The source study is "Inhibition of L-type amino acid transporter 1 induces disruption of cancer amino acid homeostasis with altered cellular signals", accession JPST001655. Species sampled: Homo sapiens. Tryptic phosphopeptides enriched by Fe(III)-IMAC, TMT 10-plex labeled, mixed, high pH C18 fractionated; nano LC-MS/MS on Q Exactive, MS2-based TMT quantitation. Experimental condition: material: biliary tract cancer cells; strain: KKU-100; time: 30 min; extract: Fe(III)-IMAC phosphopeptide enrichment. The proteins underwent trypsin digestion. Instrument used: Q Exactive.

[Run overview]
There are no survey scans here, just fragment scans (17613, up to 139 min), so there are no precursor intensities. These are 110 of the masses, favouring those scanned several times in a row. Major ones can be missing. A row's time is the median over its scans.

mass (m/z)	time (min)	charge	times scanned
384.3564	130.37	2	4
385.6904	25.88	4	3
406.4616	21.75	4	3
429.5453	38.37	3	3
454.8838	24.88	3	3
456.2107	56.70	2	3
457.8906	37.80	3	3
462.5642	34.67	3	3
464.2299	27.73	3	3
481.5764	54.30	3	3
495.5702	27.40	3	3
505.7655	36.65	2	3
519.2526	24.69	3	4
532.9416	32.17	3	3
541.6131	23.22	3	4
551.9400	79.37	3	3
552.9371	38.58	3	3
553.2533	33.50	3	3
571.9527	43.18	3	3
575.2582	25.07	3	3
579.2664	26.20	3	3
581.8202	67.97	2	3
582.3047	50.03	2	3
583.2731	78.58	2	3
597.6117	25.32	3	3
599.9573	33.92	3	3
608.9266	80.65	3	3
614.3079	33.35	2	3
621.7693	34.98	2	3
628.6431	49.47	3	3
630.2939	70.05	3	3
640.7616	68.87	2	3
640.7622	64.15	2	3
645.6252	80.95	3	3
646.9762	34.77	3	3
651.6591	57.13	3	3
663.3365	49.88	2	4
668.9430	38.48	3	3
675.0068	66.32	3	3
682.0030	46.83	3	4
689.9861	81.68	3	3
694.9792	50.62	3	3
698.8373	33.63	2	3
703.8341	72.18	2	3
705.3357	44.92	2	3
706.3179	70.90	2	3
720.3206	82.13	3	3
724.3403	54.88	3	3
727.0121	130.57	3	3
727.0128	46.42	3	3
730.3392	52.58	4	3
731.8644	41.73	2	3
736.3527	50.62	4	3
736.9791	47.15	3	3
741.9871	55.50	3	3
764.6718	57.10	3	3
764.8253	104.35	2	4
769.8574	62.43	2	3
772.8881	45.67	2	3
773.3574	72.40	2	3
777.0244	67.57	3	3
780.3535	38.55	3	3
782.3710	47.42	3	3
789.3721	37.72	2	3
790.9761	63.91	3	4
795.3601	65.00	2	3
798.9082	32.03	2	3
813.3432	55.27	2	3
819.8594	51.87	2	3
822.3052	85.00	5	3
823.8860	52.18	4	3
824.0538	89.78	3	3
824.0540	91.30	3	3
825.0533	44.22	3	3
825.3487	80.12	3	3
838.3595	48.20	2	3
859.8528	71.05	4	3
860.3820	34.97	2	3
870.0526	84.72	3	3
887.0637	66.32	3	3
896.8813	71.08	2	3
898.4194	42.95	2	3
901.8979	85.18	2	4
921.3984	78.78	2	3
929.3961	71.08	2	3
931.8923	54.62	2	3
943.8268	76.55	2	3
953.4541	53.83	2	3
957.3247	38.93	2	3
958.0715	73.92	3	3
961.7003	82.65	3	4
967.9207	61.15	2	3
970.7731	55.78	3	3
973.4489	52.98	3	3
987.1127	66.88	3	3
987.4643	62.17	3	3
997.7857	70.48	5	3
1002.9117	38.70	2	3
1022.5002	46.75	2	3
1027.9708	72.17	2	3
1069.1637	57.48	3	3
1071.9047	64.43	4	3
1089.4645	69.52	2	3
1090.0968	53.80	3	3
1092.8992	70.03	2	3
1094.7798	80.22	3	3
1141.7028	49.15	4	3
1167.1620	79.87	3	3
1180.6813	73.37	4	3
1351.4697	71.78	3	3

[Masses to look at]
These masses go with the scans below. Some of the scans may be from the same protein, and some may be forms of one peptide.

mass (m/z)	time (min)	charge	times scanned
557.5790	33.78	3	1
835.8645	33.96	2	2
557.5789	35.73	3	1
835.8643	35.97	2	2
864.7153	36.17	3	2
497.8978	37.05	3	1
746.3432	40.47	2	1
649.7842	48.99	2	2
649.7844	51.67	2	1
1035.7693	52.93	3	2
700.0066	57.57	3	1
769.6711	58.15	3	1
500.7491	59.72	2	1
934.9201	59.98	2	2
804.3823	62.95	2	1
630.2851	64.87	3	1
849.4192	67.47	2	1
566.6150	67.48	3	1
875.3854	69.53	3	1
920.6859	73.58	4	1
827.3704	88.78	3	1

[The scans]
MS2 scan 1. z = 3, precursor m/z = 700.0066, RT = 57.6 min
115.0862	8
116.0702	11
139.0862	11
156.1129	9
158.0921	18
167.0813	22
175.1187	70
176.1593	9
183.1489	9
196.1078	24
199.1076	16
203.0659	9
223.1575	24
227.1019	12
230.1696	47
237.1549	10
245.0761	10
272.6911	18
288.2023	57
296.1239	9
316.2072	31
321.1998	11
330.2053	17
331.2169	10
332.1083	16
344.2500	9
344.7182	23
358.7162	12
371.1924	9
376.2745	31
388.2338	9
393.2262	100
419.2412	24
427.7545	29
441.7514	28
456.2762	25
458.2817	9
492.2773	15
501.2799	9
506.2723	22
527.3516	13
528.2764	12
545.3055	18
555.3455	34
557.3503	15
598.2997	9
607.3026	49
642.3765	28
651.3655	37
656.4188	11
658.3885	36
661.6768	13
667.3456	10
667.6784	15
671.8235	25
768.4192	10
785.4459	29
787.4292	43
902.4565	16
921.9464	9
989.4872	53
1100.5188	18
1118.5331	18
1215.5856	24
Possible identities:
- (tmt)-RSVSGS(ph)PESDELQELR, 98%
From: Treslin (TICRR, Q7Z2Z1)
What each peak is: 158.09 [y1-NH3], 175.12 [y1], 199.11 [int(PE-CO)], 203.07 [int(SD)], 227.10 [int(PE)], 230.17 [cleaved tag], 237.15 [b2^2], 245.08 [int(DE)], 288.20 [y2], 321.20 [b4-H2O^2], 330.21 [b4^2], 332.11 [int(ESD)], 358.72 [b5^2], 371.19 [int(ELQ)], 393.23 [b6-H3PO4^2], 441.75 [b7-H3PO4^2], 456.28 [b2-NH3], 506.27 [b8-H3PO4^2], 528.28 [y4-NH3], 545.31 [y4], 555.35 [b3-NH3], 607.30 [b10-H3PO4^2], 642.38 [b4-NH3], 658.39 [y5], 667.35 [precursor-H3PO4^3], 667.68 [precursor-H3PO4^3 iso1], 671.82 [b11-H3PO4^2], 785.45 [b6-H3PO4], 787.43 [y6], 902.46 [y7], 989.49 [y8], 1100.52 [y9-H2O], 1118.53 [y9], 1215.59 [y10]

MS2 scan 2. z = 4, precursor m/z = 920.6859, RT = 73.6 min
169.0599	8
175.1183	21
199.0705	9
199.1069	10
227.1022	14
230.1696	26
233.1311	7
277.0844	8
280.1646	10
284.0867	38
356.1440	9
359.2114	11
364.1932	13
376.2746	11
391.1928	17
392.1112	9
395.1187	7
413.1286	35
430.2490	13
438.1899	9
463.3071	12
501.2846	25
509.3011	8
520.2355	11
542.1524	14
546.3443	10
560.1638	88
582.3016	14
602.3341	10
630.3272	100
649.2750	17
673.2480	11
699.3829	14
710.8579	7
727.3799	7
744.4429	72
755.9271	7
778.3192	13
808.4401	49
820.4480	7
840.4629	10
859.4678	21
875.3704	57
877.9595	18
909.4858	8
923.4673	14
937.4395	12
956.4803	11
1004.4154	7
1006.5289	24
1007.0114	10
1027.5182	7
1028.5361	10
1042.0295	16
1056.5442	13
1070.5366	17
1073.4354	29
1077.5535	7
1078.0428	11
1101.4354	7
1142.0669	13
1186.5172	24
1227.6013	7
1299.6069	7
Possible identities:
- (tmt)-EAAEPLSEPK(tmt)EDQEAAELLS(ph)EPEEESER, 99%
From: E3 ubiquitin-protein ligase RNF213 (RNF213, Q63HN8)
What each peak is: 175.12 [y1], 199.11 [int(EP-CO)], 227.10 [int(EP)], 230.17 [cleaved tag], 356.14 [int(EPE)], 359.21 [b1], 391.19 [y3], 430.25 [b2], 438.19 [y7^2], 501.28 [b3], 520.24 [y4], 602.33 [a4], 630.33 [b4], 649.28 [y5], 699.38 [a5], 727.38 [b5], 755.93 [b10^2], 778.32 [y6], 820.45 [b11^2], 840.46 [b6], 875.37 [y7], 877.96 [b12^2], 909.49 [b7-H2O], 956.48 [int(PK(tmt)EDQE)], 1004.42 [y8], 1028.54 [a8], 1042.03 [b15^2], 1056.54 [b8], 1073.44 [y9-H3PO4], 1077.55 [b16^2], 1142.07 [b17^2], 1186.52 [y10-H3PO4], 1299.61 [y11-H3PO4]

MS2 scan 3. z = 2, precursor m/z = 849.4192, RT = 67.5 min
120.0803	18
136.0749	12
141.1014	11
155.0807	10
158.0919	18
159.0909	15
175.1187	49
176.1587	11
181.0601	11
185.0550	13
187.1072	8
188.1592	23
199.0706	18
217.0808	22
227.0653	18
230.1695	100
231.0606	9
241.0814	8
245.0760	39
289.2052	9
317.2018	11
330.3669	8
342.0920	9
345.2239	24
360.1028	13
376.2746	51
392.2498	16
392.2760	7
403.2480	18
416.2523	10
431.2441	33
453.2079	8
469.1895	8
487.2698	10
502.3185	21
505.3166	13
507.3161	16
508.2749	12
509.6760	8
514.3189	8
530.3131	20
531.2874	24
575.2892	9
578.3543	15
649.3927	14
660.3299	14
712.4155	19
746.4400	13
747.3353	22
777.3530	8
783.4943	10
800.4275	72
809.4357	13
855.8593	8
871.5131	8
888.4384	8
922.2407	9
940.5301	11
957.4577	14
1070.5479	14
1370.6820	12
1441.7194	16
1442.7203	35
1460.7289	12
Possible identities:
- (tmt)-SNVLS(ph)VEEGEGLR, 99%
From: Treslin (TICRR, Q7Z2Z1)
What each peak is: 158.09 [y1-NH3], 175.12 [y1], 230.17 [cleaved tag], 289.21 [a1], 317.20 [b1], 345.22 [y3], 403.25 [a2], 431.24 [b2], 502.32 [a3], 530.31 [b3], 531.29 [y5], 660.33 [y6], 712.42 [b5-H3PO4], 800.43 [precursor-H3PO4^2], 888.44 [y8], 940.53 [b7-H3PO4], 957.46 [y9-H3PO4], 1070.55 [y10-H3PO4]

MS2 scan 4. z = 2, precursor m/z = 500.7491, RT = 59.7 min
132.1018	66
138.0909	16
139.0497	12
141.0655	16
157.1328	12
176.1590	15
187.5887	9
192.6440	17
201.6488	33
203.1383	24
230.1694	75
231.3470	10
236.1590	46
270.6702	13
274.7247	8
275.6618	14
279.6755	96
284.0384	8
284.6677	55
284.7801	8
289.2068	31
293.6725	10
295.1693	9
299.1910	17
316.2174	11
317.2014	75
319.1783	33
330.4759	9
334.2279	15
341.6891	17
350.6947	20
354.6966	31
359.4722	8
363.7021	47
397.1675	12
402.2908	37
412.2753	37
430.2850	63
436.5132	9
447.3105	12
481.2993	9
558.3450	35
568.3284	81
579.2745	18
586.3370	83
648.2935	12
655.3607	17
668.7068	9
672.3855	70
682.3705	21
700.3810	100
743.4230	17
Possible identities:
- (tmt)-SISS(ph)NAL, 75%
- (tmt)-S(ph)ISSNAL, 10%
- (tmt)-SIS(ph)SNAL, 10%
Same sequence; the site is what is uncertain.
From: Phosphatidylinositol-3,5-bisphosphate 3-phosphatase MTMR14 (MTMR14, Q8NCE2)
What each peak is (top candidate): 132.10 [y1], 203.14 [y2], 230.17 [cleaved tag], 289.21 [a1], 317.20 [b1], 402.29 [a2], 412.28 [b2-H2O], 430.29 [b2], 586.34 [b4-H3PO4], 700.38 [b5-H3PO4]

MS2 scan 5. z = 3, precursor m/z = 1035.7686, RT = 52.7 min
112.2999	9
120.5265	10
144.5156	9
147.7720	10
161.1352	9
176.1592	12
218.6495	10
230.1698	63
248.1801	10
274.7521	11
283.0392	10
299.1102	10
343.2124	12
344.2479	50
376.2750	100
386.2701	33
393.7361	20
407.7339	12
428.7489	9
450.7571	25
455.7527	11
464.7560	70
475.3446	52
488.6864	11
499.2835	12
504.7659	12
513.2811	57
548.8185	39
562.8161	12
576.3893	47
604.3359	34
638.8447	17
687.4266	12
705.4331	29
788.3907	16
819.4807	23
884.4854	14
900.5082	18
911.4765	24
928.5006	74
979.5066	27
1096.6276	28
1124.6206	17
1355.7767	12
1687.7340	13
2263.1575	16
Possible identities:
- (tmt)-RPTETNPVT(ph)S(ph)NS(ph)DEEC(cam)NETVK(tmt), 98%
From: Transcriptional regulator ATRX (ATRX, P46100)
What each peak is: 230.17 [cleaved tag], 376.28 [y1], 386.27 [b1], 407.73 [b5^2], 455.75 [b6-H2O^2], 464.76 [b6^2], 475.34 [y2], 504.77 [b7-NH3^2], 513.28 [b7^2], 562.82 [b8^2], 576.39 [y3], 604.34 [b9-H3PO4^2], 687.43 [y4-H2O], 705.43 [y4], 819.48 [y5], 900.51 [a6], 911.48 [b6-NH3], 928.50 [b6], 979.51 [y6], 1096.63 [a8], 1124.62 [b8]

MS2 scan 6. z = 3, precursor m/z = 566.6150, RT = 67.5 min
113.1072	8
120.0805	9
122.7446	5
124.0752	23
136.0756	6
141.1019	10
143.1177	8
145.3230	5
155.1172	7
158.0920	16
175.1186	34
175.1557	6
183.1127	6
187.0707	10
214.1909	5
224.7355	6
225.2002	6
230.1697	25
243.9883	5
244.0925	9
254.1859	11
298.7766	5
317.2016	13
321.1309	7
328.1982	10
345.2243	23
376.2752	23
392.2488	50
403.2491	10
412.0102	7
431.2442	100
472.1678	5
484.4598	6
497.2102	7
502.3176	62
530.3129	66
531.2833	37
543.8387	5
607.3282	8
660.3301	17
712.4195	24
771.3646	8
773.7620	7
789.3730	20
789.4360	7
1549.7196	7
Same neutral mass as scan 3, in a different charge state and at about the same time. Recurring here: scan 3's b1, b2, b3, y1, y3, y5 and y6.
Possible identities:
- (tmt)-SNVLS(ph)VEEGEGLR, 99%
From: Treslin (TICRR, Q7Z2Z1)
What each peak is: 158.09 [y1-NH3], 175.12 [y1], 187.07 [int(EG)], 230.17 [cleaved tag], 244.09 [int(GEG)], 317.20 [b1], 328.20 [y3-NH3], 345.22 [y3], 403.25 [a2], 431.24 [b2], 502.32 [a3], 530.31 [b3], 531.28 [y5], 660.33 [y6], 712.42 [b5-H3PO4], 771.36 [y7-H2O], 789.37 [y7]

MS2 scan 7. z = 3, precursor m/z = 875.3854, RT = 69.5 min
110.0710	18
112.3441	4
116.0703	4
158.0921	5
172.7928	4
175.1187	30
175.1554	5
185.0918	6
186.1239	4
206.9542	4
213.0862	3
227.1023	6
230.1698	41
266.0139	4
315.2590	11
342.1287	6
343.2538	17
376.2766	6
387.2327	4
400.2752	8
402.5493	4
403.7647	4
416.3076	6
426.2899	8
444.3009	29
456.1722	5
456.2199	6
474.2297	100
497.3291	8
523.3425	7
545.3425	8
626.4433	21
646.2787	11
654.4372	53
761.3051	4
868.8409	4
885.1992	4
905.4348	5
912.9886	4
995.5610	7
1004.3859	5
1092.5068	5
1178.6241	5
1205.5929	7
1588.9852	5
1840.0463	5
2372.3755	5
Possible identities:
- (tmt)-LTPLPEDNS(ph)MNVDQDGDPSDR, 99%
From: DNA-dependent protein kinase catalytic subunit (PRKDC, P78527)
What each peak is: 158.09 [y1-NH3], 175.12 [y1], 185.09 [int(PS)], 213.09 [int(DP)], 227.10 [int(PE)], 230.17 [cleaved tag], 315.26 [a1], 342.13 [int(PED)], 343.25 [b1], 416.31 [a2], 426.29 [b2-H2O], 444.30 [b2], 456.17 [int(PEDN)], 456.22 [y4-H2O], 474.23 [y4], 523.34 [b3-H2O], 626.44 [a4], 646.28 [y6], 654.44 [b4], 761.31 [y7], 995.56 [b7], 1004.39 [y9], 1178.62 [b9-H3PO4]

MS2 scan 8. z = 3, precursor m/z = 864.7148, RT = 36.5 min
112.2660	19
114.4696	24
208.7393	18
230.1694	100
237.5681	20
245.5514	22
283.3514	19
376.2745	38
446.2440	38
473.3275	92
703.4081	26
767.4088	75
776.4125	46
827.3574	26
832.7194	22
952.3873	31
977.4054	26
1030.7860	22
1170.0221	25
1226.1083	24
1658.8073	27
Possible identities:
- (tmt)-TDC(cam)SSGDASRPSSDNADS(ph)PK(tmt), 45%
- (tmt)-TDC(cam)SSGDASRPSS(ph)DNADSPK(tmt), 5%
- (tmt)-TDC(cam)SSGDAS(ph)RPSSDNADSPK(tmt), 5%
Same sequence; the site is what is uncertain.
From: Rho guanine nucleotide exchange factor 12 (ARHGEF12, Q9NZN5), if the peptide is right
What each peak is (top candidate): 230.17 [cleaved tag], 376.27 [y1], 446.24 [b2], 473.33 [y2], 952.39 [b7]

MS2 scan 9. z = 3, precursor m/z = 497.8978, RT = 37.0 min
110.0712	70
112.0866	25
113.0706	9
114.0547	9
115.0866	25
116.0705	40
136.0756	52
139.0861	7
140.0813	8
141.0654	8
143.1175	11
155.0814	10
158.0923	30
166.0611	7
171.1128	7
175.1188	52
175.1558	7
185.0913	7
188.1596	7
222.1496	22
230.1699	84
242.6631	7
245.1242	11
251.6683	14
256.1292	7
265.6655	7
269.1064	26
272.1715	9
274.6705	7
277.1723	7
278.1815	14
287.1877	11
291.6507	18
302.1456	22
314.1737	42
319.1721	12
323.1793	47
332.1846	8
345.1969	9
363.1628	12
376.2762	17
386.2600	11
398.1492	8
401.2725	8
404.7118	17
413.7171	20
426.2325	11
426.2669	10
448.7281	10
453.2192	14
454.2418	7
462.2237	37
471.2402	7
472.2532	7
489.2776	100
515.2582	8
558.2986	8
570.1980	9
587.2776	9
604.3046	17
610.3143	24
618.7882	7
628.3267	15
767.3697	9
Possible identities:
- (tmt)-GRS(ph)DYDGIGSR, 95%
From: ATP-dependent RNA helicase DDX3X (DDX3X, O00571)
What each peak is: 112.09 [Imm-R-NH3], 136.08 [Imm-Y], 158.09 [y1-NH3], 175.12 [y1], 222.15 [b2^2], 230.17 [cleaved tag], 245.12 [y2-NH3], 287.19 [b1], 302.15 [y3-NH3], 314.17 [b4-H3PO4^2], 319.17 [y3], 363.16 [b4^2], 426.27 [b2-NH3], 453.22 [b6-H3PO4^2], 472.25 [y5-NH3], 489.28 [y5], 587.28 [y6-NH3], 604.30 [y6], 767.37 [y7]

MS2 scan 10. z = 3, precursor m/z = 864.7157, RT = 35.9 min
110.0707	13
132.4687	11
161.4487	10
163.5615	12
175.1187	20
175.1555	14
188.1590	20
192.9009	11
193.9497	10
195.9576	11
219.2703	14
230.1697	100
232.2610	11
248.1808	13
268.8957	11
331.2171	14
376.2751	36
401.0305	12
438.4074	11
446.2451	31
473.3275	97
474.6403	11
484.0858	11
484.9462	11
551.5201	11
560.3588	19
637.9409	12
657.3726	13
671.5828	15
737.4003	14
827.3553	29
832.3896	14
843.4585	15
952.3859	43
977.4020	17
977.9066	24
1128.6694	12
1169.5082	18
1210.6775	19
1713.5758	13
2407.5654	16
Possible identities:
- (tmt)-TDC(cam)SSGDASRPSS(ph)DNADSPK(tmt), 35%
- (tmt)-TDC(cam)SSGDAS(ph)RPSSDNADSPK(tmt), 25%
- (tmt)-TDC(cam)SSGDASRPS(ph)SDNADSPK(tmt), 25%
- (tmt)-TDC(cam)SSGDASRPSSDNADS(ph)PK(tmt), 5%
Same sequence; the site is what is uncertain.
From: Rho guanine nucleotide exchange factor 12 (ARHGEF12, Q9NZN5)
What each peak is (top candidate): 230.17 [cleaved tag], 331.22 [b1], 376.28 [y1], 446.25 [b2], 473.33 [y2], 560.36 [y3], 657.37 [y4-H2O], 952.39 [b7]

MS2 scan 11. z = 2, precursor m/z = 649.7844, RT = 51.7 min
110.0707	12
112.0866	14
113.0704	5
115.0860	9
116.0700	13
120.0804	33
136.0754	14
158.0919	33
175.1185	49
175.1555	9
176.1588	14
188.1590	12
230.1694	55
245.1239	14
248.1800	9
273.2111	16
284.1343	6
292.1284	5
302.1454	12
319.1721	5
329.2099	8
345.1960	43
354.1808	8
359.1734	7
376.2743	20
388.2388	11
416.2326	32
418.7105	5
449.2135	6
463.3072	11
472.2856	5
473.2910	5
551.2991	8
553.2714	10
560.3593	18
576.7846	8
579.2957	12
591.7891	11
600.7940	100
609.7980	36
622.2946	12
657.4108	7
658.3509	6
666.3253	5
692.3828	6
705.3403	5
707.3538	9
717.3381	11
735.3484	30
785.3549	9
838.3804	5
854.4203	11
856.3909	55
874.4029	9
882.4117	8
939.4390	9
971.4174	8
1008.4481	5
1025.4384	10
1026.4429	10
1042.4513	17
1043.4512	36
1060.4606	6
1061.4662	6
Possible identities:
- (tmt)-DAYS(ph)SFGSR, 55%
- (tmt)-DAYSS(ph)FGSR, 45%
Same sequence; the site is what is uncertain.
From: ATP-dependent RNA helicase DDX3X (DDX3X, O00571) (or a close relative)
What each peak is (top candidate): 112.09 [Imm-R-NH3], 120.08 [Imm-F], 136.08 [Imm-Y], 158.09 [y1-NH3], 175.12 [y1], 230.17 [cleaved tag], 245.12 [y2-NH3], 292.13 [int(SFG)], 302.15 [y3-NH3], 319.17 [y3], 345.20 [b1], 388.24 [a2], 416.23 [b2], 449.21 [y4-NH3], 551.30 [a3], 553.27 [y5], 579.30 [b3], 600.79 [precursor-H3PO4^2], 622.29 [y6-H3PO4], 735.35 [b5-H3PO4], 785.35 [y7-H3PO4], 856.39 [y8-H3PO4], 882.41 [b6-H3PO4], 939.44 [b7-H3PO4]

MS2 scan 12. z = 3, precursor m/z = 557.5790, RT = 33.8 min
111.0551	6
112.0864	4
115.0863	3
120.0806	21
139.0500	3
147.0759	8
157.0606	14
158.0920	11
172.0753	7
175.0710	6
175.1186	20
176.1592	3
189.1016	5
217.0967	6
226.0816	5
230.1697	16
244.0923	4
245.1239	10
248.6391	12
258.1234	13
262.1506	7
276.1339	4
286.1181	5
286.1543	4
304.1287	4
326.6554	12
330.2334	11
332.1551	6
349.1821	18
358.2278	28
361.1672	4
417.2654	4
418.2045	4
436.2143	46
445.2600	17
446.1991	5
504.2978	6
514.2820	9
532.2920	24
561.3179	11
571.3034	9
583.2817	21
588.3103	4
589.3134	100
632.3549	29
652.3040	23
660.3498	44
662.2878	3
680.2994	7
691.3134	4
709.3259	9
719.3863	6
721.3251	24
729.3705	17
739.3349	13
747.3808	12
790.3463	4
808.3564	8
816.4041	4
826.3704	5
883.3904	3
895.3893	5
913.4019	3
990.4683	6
Possible identities:
- (tmt)-QSSGASSSS(ph)FSSSR, 95%
From: ATP-dependent RNA helicase DDX3X (DDX3X, O00571)
What each peak is: 112.09 [Imm-R-NH3], 120.08 [Imm-F], 147.08 [int(SS-CO)], 157.06 [int(SS-H2O)], 158.09 [y1-NH3], 175.07 [int(SS)], 175.12 [y1], 230.17 [cleaved tag], 245.12 [y2-NH3], 262.15 [y2], 326.66 [y6-H3PO4^2], 330.23 [a1], 332.16 [y3-NH3], 349.18 [y3], 358.23 [b1], 417.27 [a2], 418.20 [y4-H2O], 436.21 [y4], 445.26 [b2], 504.30 [a3], 514.28 [b3-H2O], 532.29 [b3], 561.32 [a4], 571.30 [b4-H2O], 583.28 [y5], 589.31 [b4], 632.35 [a5], 652.30 [y6-H3PO4], 660.35 [b5], 719.39 [a6], 729.37 [b6-H2O], 739.33 [y7-H3PO4], 747.38 [b6], 816.40 [b7-H2O], 826.37 [y8-H3PO4], 913.40 [y9-H3PO4], 990.47 [b9-H3PO4]

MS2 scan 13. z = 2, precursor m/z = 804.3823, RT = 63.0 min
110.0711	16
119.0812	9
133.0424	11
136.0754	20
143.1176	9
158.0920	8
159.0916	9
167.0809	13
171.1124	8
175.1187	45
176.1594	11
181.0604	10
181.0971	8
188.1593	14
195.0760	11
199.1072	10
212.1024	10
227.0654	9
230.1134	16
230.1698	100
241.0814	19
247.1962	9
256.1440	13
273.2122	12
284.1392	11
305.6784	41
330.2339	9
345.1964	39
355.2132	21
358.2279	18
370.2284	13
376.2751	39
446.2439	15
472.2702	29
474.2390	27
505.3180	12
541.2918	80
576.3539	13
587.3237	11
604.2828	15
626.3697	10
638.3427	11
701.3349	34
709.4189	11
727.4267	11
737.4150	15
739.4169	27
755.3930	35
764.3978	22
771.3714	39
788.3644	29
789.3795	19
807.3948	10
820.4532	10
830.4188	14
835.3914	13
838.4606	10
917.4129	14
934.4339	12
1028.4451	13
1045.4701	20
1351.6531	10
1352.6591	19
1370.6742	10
Possible identities:
- (tmt)-DELS(ph)DYAEK(tmt), 99%
From: Transcriptional regulator ATRX (ATRX, P46100)
What each peak is: 136.08 [Imm-Y], 230.17 [cleaved tag], 345.20 [b1], 376.28 [y1], 446.24 [a2], 474.24 [b2], 505.32 [y2], 576.35 [y3], 587.32 [b3], 739.42 [y4], 755.39 [precursor-H3PO4^2], 771.37 [b5-H3PO4], 934.43 [b6-H3PO4]

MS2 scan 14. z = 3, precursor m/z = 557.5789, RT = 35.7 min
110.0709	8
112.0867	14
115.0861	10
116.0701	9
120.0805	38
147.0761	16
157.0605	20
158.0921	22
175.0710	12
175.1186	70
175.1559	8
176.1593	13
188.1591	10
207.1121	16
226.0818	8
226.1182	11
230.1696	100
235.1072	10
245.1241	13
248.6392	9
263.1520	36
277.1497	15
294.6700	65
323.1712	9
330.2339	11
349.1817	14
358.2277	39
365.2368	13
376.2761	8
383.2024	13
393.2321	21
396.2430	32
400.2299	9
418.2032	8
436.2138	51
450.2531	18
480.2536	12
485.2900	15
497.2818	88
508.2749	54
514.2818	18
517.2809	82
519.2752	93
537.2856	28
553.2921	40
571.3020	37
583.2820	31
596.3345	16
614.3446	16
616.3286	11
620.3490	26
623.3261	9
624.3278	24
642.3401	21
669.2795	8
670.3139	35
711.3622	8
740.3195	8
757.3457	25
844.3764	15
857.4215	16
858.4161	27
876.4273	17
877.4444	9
The same precursor as scan 12, but 2 min later. A modification may sit on another residue here, which would move the fragments between the two sites. Recurring here: that scan's b1, y1, y3, y4 and y5.
Possible identities:
- (tmt)-QS(ph)SGASSSSFSSSR, 65%
- (tmt)-QSS(ph)GASSSSFSSSR, 35%
Same sequence; the site is what is uncertain.
From: ATP-dependent RNA helicase DDX3X (DDX3X, O00571)
What each peak is (top candidate): 112.09 [Imm-R-NH3], 120.08 [Imm-F], 158.09 [y1-NH3], 175.12 [y1], 230.17 [cleaved tag], 245.12 [y2-NH3], 330.23 [a1], 349.18 [y3], 358.23 [b1], 418.20 [y4-H2O], 436.21 [y4], 514.28 [b3-H3PO4], 571.30 [b4-H3PO4], 583.28 [y5], 642.34 [b5-H3PO4], 669.28 [b4], 670.31 [y6], 740.32 [b5], 757.35 [y7], 844.38 [y8]

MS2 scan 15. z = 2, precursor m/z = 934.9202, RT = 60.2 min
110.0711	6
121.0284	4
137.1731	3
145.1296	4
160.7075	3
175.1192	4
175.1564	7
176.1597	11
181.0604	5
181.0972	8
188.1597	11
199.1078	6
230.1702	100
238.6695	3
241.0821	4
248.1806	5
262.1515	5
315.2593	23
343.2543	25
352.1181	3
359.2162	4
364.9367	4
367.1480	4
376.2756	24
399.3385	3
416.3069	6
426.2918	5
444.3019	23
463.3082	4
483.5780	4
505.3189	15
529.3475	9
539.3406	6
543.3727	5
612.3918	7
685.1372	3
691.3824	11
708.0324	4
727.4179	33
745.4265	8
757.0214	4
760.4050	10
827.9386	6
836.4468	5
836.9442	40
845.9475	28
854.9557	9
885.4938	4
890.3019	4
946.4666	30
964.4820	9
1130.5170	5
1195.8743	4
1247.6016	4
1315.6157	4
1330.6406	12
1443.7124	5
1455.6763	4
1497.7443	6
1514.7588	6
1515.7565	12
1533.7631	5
Possible identities:
- (tmt)-LTVS(ph)DGES(ph)GEEK(tmt), 98%
From: Transcriptional regulator ATRX (ATRX, P46100)
What each peak is: 230.17 [cleaved tag], 315.26 [a1], 343.25 [b1], 376.28 [y1], 416.31 [a2], 426.29 [b2-H2O], 444.30 [b2], 505.32 [y2], 543.37 [b3], 612.39 [b4-H3PO4], 691.38 [y4], 727.42 [b5-H3PO4], 760.41 [y5-H3PO4], 946.47 [y7-H3PO4]

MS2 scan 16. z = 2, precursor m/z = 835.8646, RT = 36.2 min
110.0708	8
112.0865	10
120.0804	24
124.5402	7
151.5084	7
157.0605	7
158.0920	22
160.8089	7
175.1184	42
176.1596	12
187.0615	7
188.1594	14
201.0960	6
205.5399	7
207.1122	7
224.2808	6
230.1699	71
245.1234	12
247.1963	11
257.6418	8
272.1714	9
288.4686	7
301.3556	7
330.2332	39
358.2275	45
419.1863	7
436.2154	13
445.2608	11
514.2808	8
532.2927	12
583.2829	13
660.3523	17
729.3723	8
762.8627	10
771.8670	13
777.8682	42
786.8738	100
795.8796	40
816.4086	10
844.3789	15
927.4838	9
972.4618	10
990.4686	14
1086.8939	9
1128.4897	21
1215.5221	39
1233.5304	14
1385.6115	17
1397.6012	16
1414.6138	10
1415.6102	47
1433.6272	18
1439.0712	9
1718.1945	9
Same neutral mass as scan 12, at another charge, but 2 min later. A modification may sit on another residue here, which would move the fragments between the two sites. Recurring here: that scan's b1, b2, b3, b5, y1, y4 and y5.
Possible identities:
- (tmt)-QSSGAS(ph)SSSFSSSR, 95%
From: ATP-dependent RNA helicase DDX3X (DDX3X, O00571)
What each peak is: 112.09 [Imm-R-NH3], 120.08 [Imm-F], 158.09 [y1-NH3], 175.12 [y1], 230.17 [cleaved tag], 245.12 [y2-NH3], 330.23 [a1], 358.23 [b1], 419.19 [y4-NH3], 436.22 [y4], 445.26 [b2], 514.28 [b3-H2O], 532.29 [b3], 583.28 [y5], 660.35 [b5], 729.37 [b6-H3PO4], 786.87 [precursor-H3PO4^2], 816.41 [b7-H3PO4], 844.38 [y8], 990.47 [b9-H3PO4], 1128.49 [y12-H3PO4], 1215.52 [y13-H3PO4]

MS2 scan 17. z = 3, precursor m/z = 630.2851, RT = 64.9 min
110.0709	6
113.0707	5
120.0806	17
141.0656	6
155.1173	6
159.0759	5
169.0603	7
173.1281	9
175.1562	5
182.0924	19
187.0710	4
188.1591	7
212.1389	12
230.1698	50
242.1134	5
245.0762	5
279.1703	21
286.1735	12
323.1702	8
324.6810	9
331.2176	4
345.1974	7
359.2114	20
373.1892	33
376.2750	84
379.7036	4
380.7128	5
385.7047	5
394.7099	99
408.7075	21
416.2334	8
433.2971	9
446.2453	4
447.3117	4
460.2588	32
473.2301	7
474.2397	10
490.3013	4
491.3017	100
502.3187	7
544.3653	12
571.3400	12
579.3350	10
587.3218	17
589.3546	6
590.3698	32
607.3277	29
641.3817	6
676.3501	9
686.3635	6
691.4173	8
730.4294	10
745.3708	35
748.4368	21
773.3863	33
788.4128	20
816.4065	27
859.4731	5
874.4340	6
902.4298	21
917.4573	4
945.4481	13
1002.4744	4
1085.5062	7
Possible identities:
- (tmt)-ETFS(ph)S(ph)AEGTVDK(tmt), 99%
From: Transcriptional regulator ATRX (ATRX, P46100)
What each peak is: 120.08 [Imm-F], 230.17 [cleaved tag], 331.22 [a1], 359.21 [b1], 376.28 [y1], 460.26 [b2], 491.30 [y2], 579.34 [a3], 590.37 [y3], 607.33 [b3], 676.35 [b4-H3PO4], 691.42 [y4], 730.43 [y5-H2O], 748.44 [y5], 859.47 [y6-H2O]

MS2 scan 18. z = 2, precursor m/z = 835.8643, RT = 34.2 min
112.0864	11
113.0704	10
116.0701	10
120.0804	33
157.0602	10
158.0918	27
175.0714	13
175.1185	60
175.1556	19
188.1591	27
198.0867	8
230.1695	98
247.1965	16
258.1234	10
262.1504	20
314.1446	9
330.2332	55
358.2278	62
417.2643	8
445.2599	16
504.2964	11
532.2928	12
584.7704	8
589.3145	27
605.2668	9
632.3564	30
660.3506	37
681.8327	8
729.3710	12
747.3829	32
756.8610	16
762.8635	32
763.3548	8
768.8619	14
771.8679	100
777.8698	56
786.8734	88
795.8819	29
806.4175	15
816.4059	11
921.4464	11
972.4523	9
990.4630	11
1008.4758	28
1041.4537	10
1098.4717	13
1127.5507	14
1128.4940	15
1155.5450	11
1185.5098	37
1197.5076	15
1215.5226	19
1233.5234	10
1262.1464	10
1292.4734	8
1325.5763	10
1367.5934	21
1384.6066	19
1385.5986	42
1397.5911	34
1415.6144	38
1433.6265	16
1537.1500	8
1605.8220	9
Same precursor as scan 16, but 2 min earlier. A modification may sit on another residue here, which would move the fragments between the two sites. The peaks in common include scan 16's b1, b2, b3, b5 and y1.
Possible identities:
- (tmt)-QSSGASSSSFSS(ph)SR, 65%
- (tmt)-QSSGASSSSFS(ph)SSR, 25%
- (tmt)-QSSGASSSSFSSS(ph)R, 5%
Same sequence; the site is what is uncertain.
From: ATP-dependent RNA helicase DDX3X (DDX3X, O00571)
What each peak is (top candidate): 112.09 [Imm-R-NH3], 120.08 [Imm-F], 157.06 [int(SS-H2O)], 158.09 [y1-NH3], 175.07 [int(SS)], 175.12 [y1], 230.17 [cleaved tag], 262.15 [y2], 330.23 [a1], 358.23 [b1], 417.26 [a2], 445.26 [b2], 504.30 [a3], 532.29 [b3], 589.31 [b4], 632.36 [a5], 660.35 [b5], 729.37 [b6-H2O], 747.38 [b6], 786.87 [precursor-H3PO4^2], 816.41 [b7-H2O], 921.45 [b8], 990.46 [b9-H2O], 1008.48 [b9], 1041.45 [y11-H3PO4], 1127.55 [a10], 1128.49 [y12-H3PO4], 1155.55 [b10], 1215.52 [y13-H3PO4]

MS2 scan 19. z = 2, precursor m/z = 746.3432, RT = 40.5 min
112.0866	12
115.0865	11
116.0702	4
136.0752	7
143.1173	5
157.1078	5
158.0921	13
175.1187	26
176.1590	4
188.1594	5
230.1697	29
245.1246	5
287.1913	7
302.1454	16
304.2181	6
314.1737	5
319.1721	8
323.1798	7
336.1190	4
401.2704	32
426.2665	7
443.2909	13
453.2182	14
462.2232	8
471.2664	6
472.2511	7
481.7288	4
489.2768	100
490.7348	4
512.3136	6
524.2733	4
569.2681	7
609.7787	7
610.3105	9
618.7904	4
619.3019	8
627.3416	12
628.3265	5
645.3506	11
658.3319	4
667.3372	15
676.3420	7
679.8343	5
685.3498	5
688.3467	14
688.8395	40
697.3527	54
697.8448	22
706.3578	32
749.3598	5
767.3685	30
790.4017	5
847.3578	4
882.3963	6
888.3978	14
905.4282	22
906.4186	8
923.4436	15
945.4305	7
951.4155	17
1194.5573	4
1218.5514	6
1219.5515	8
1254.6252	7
Same neutral mass as scan 9, in a different charge state, but 3 min later. Shared peaks include that scan's b1, y1, y3, y5 and y7.
Possible identities:
- (tmt)-GRS(ph)DYDGIGSR, 99%
From: ATP-dependent RNA helicase DDX3X (DDX3X, O00571)
What each peak is: 112.09 [Imm-R-NH3], 136.08 [Imm-Y], 157.11 [y1-H2O], 158.09 [y1-NH3], 175.12 [y1], 230.17 [cleaved tag], 245.12 [y2-NH3], 287.19 [b1], 302.15 [y3-NH3], 319.17 [y3], 336.12 [int(YDG)], 426.27 [b2-NH3], 443.29 [b2], 453.22 [b6-H3PO4^2], 471.27 [y5-H2O], 472.25 [y5-NH3], 481.73 [b7-H3PO4^2], 489.28 [y5], 512.31 [b3-H3PO4], 627.34 [b4-H3PO4], 697.35 [precursor-H3PO4^2], 749.36 [y7-H2O], 767.37 [y7], 790.40 [b5-H3PO4], 882.40 [y8], 905.43 [b6-H3PO4], 951.42 [y9-H3PO4]

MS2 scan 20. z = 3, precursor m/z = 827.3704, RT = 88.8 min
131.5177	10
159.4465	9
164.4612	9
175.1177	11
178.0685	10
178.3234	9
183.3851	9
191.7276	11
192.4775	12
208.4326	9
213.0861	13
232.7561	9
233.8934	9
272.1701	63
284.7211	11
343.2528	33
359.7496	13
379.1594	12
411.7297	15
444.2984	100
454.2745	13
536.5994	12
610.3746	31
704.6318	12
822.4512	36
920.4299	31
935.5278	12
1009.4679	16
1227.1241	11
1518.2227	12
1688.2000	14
Possible identities: not identified

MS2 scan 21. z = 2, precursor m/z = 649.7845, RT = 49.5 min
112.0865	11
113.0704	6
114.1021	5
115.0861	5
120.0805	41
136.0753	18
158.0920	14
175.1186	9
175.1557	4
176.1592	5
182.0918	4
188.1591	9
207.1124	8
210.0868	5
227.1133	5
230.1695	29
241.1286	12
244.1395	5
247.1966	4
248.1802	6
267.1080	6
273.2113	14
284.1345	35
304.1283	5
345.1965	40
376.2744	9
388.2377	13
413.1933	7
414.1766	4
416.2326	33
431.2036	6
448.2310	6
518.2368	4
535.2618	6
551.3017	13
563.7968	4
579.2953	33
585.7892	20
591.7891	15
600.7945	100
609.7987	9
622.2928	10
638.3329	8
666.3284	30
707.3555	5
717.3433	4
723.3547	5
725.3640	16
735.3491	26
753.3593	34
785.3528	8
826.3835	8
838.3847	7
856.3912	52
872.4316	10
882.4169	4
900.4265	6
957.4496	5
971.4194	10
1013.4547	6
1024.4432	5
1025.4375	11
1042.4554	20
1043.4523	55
Possible identities:
- (tmt)-DAYSSFGS(ph)R, 99%
From: ATP-dependent RNA helicase DDX3X (DDX3X, O00571) (or a close relative)
What each peak is: 112.09 [Imm-R-NH3], 120.08 [Imm-F], 136.08 [Imm-Y], 158.09 [y1-NH3], 175.12 [y1], 230.17 [cleaved tag], 244.14 [y2-H3PO4], 345.20 [b1], 388.24 [a2], 416.23 [b2], 448.23 [y4-H3PO4], 535.26 [y5-H3PO4], 551.30 [a3], 579.30 [b3], 600.79 [precursor-H3PO4^2], 622.29 [y6-H3PO4], 638.33 [a4], 666.33 [b4], 725.36 [a5], 735.35 [b5-H2O], 753.36 [b5], 785.35 [y7-H3PO4], 856.39 [y8-H3PO4], 872.43 [a6], 882.42 [b6-H2O], 900.43 [b6], 957.45 [b7]

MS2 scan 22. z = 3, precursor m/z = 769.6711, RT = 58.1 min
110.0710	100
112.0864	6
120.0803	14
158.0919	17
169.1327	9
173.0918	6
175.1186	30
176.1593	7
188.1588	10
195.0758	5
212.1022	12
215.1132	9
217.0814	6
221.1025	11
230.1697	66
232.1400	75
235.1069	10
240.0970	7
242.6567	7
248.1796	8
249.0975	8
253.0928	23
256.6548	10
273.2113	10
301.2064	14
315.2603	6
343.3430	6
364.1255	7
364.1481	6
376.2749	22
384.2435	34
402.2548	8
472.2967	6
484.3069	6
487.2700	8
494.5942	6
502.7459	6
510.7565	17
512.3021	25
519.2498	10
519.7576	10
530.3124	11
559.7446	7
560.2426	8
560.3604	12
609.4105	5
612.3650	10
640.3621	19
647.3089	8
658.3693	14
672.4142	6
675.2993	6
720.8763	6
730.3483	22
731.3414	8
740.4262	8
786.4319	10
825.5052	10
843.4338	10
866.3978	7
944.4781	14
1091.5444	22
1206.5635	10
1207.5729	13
Possible identities:
- (tmt)-AT(ph)QQQHDFTLT(ph)QTADGR, 95%
From: DNA-dependent protein kinase catalytic subunit (PRKDC, P78527)
What each peak is: 110.07 [Imm-H], 112.09 [Imm-R-NH3], 120.08 [Imm-F], 158.09 [y1-NH3], 173.09 [int(TA)], 175.12 [y1], 215.11 [y2-NH3], 230.17 [cleaved tag], 232.14 [y2], 253.09 [int(HD)], 273.21 [a1], 301.21 [b1], 364.15 [int(DFT)], 384.24 [b2-H3PO4], 510.76 [b7-H3PO4^2], 512.30 [b3-H3PO4], 519.25 [y5], 559.74 [b7^2], 560.24 [b7^2 iso1], 640.36 [b4-H3PO4], 647.31 [y6], 730.35 [y7-H3PO4], 731.34 [b10-H2O^2], 843.43 [y8-H3PO4], 866.40 [b5], 944.48 [y9-H3PO4], 1091.54 [y10-H3PO4], 1206.56 [y11-H3PO4], 1207.57 [y11-H3PO4 iso1]

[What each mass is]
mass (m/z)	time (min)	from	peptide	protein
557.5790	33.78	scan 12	(tmt)-QSSGASSSS(ph)FSSSR	DDX3X
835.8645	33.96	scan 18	(tmt)-QSSGASSSSFSS(ph)SR (site uncertain)	DDX3X
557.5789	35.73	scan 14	(tmt)-QS(ph)SGASSSSFSSSR (site uncertain)	DDX3X
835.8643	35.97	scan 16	(tmt)-QSSGAS(ph)SSSFSSSR	DDX3X
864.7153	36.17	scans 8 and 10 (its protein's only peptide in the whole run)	(tmt)-TDC(cam)SSGDASRPSSDNADS(ph)PK(tmt) (only a guess)	ARHGEF12, if the peptide is right (rests on one peptide)
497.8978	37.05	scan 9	(tmt)-GRS(ph)DYDGIGSR	DDX3X
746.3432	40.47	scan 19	(tmt)-GRS(ph)DYDGIGSR	DDX3X
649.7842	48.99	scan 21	(tmt)-DAYSSFGS(ph)R	DDX3X (or a close relative)
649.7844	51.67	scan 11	(tmt)-DAYS(ph)SFGSR (site uncertain)	DDX3X (or a close relative)
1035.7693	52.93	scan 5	(tmt)-RPTETNPVT(ph)S(ph)NS(ph)DEEC(cam)NETVK(tmt)	ATRX
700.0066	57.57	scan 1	(tmt)-RSVSGS(ph)PESDELQELR	TICRR
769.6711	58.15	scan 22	(tmt)-AT(ph)QQQHDFTLT(ph)QTADGR	PRKDC
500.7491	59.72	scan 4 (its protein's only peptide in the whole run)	(tmt)-SISS(ph)NAL (site uncertain)	MTMR14 (rests on one peptide)
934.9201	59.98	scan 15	(tmt)-LTVS(ph)DGES(ph)GEEK(tmt)	ATRX
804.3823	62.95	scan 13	(tmt)-DELS(ph)DYAEK(tmt)	ATRX
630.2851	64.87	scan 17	(tmt)-ETFS(ph)S(ph)AEGTVDK(tmt)	ATRX
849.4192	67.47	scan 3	(tmt)-SNVLS(ph)VEEGEGLR	TICRR
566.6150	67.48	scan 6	(tmt)-SNVLS(ph)VEEGEGLR	TICRR
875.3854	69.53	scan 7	(tmt)-LTPLPEDNS(ph)MNVDQDGDPSDR	PRKDC
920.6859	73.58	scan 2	(tmt)-EAAEPLSEPK(tmt)EDQEAAELLS(ph)EPEEESER	RNF213
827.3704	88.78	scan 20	unassigned	-

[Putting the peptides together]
- Scans 1, 3 and 6: 2 peptides of Treslin (TICRR, Q7Z2Z1). These scans cover residues 833-848 and 1480-1492 of its 1910 residues.
- Scans 5, 13, 15 and 17: 4 peptides of Transcriptional regulator ATRX (ATRX, P46100). These scans cover residues 666-686, 886-897, 1058-1066 and 1345-1356 of its 2492 residues.
- Scans 7 and 22: 2 peptides of DNA-dependent protein kinase catalytic subunit (PRKDC, P78527). These scans cover residues 2637-2653 and 3197-3217 of its 4128 residues.
- Scans 9, 11, 12, 14, 16, 18, 19 and 21: 3 peptides of ATP-dependent RNA helicase DDX3X (DDX3X, O00571). These scans cover residues 67-75, 100-110 and 604-617 of its 662 residues. 1 of the peptides could also come from a close relative.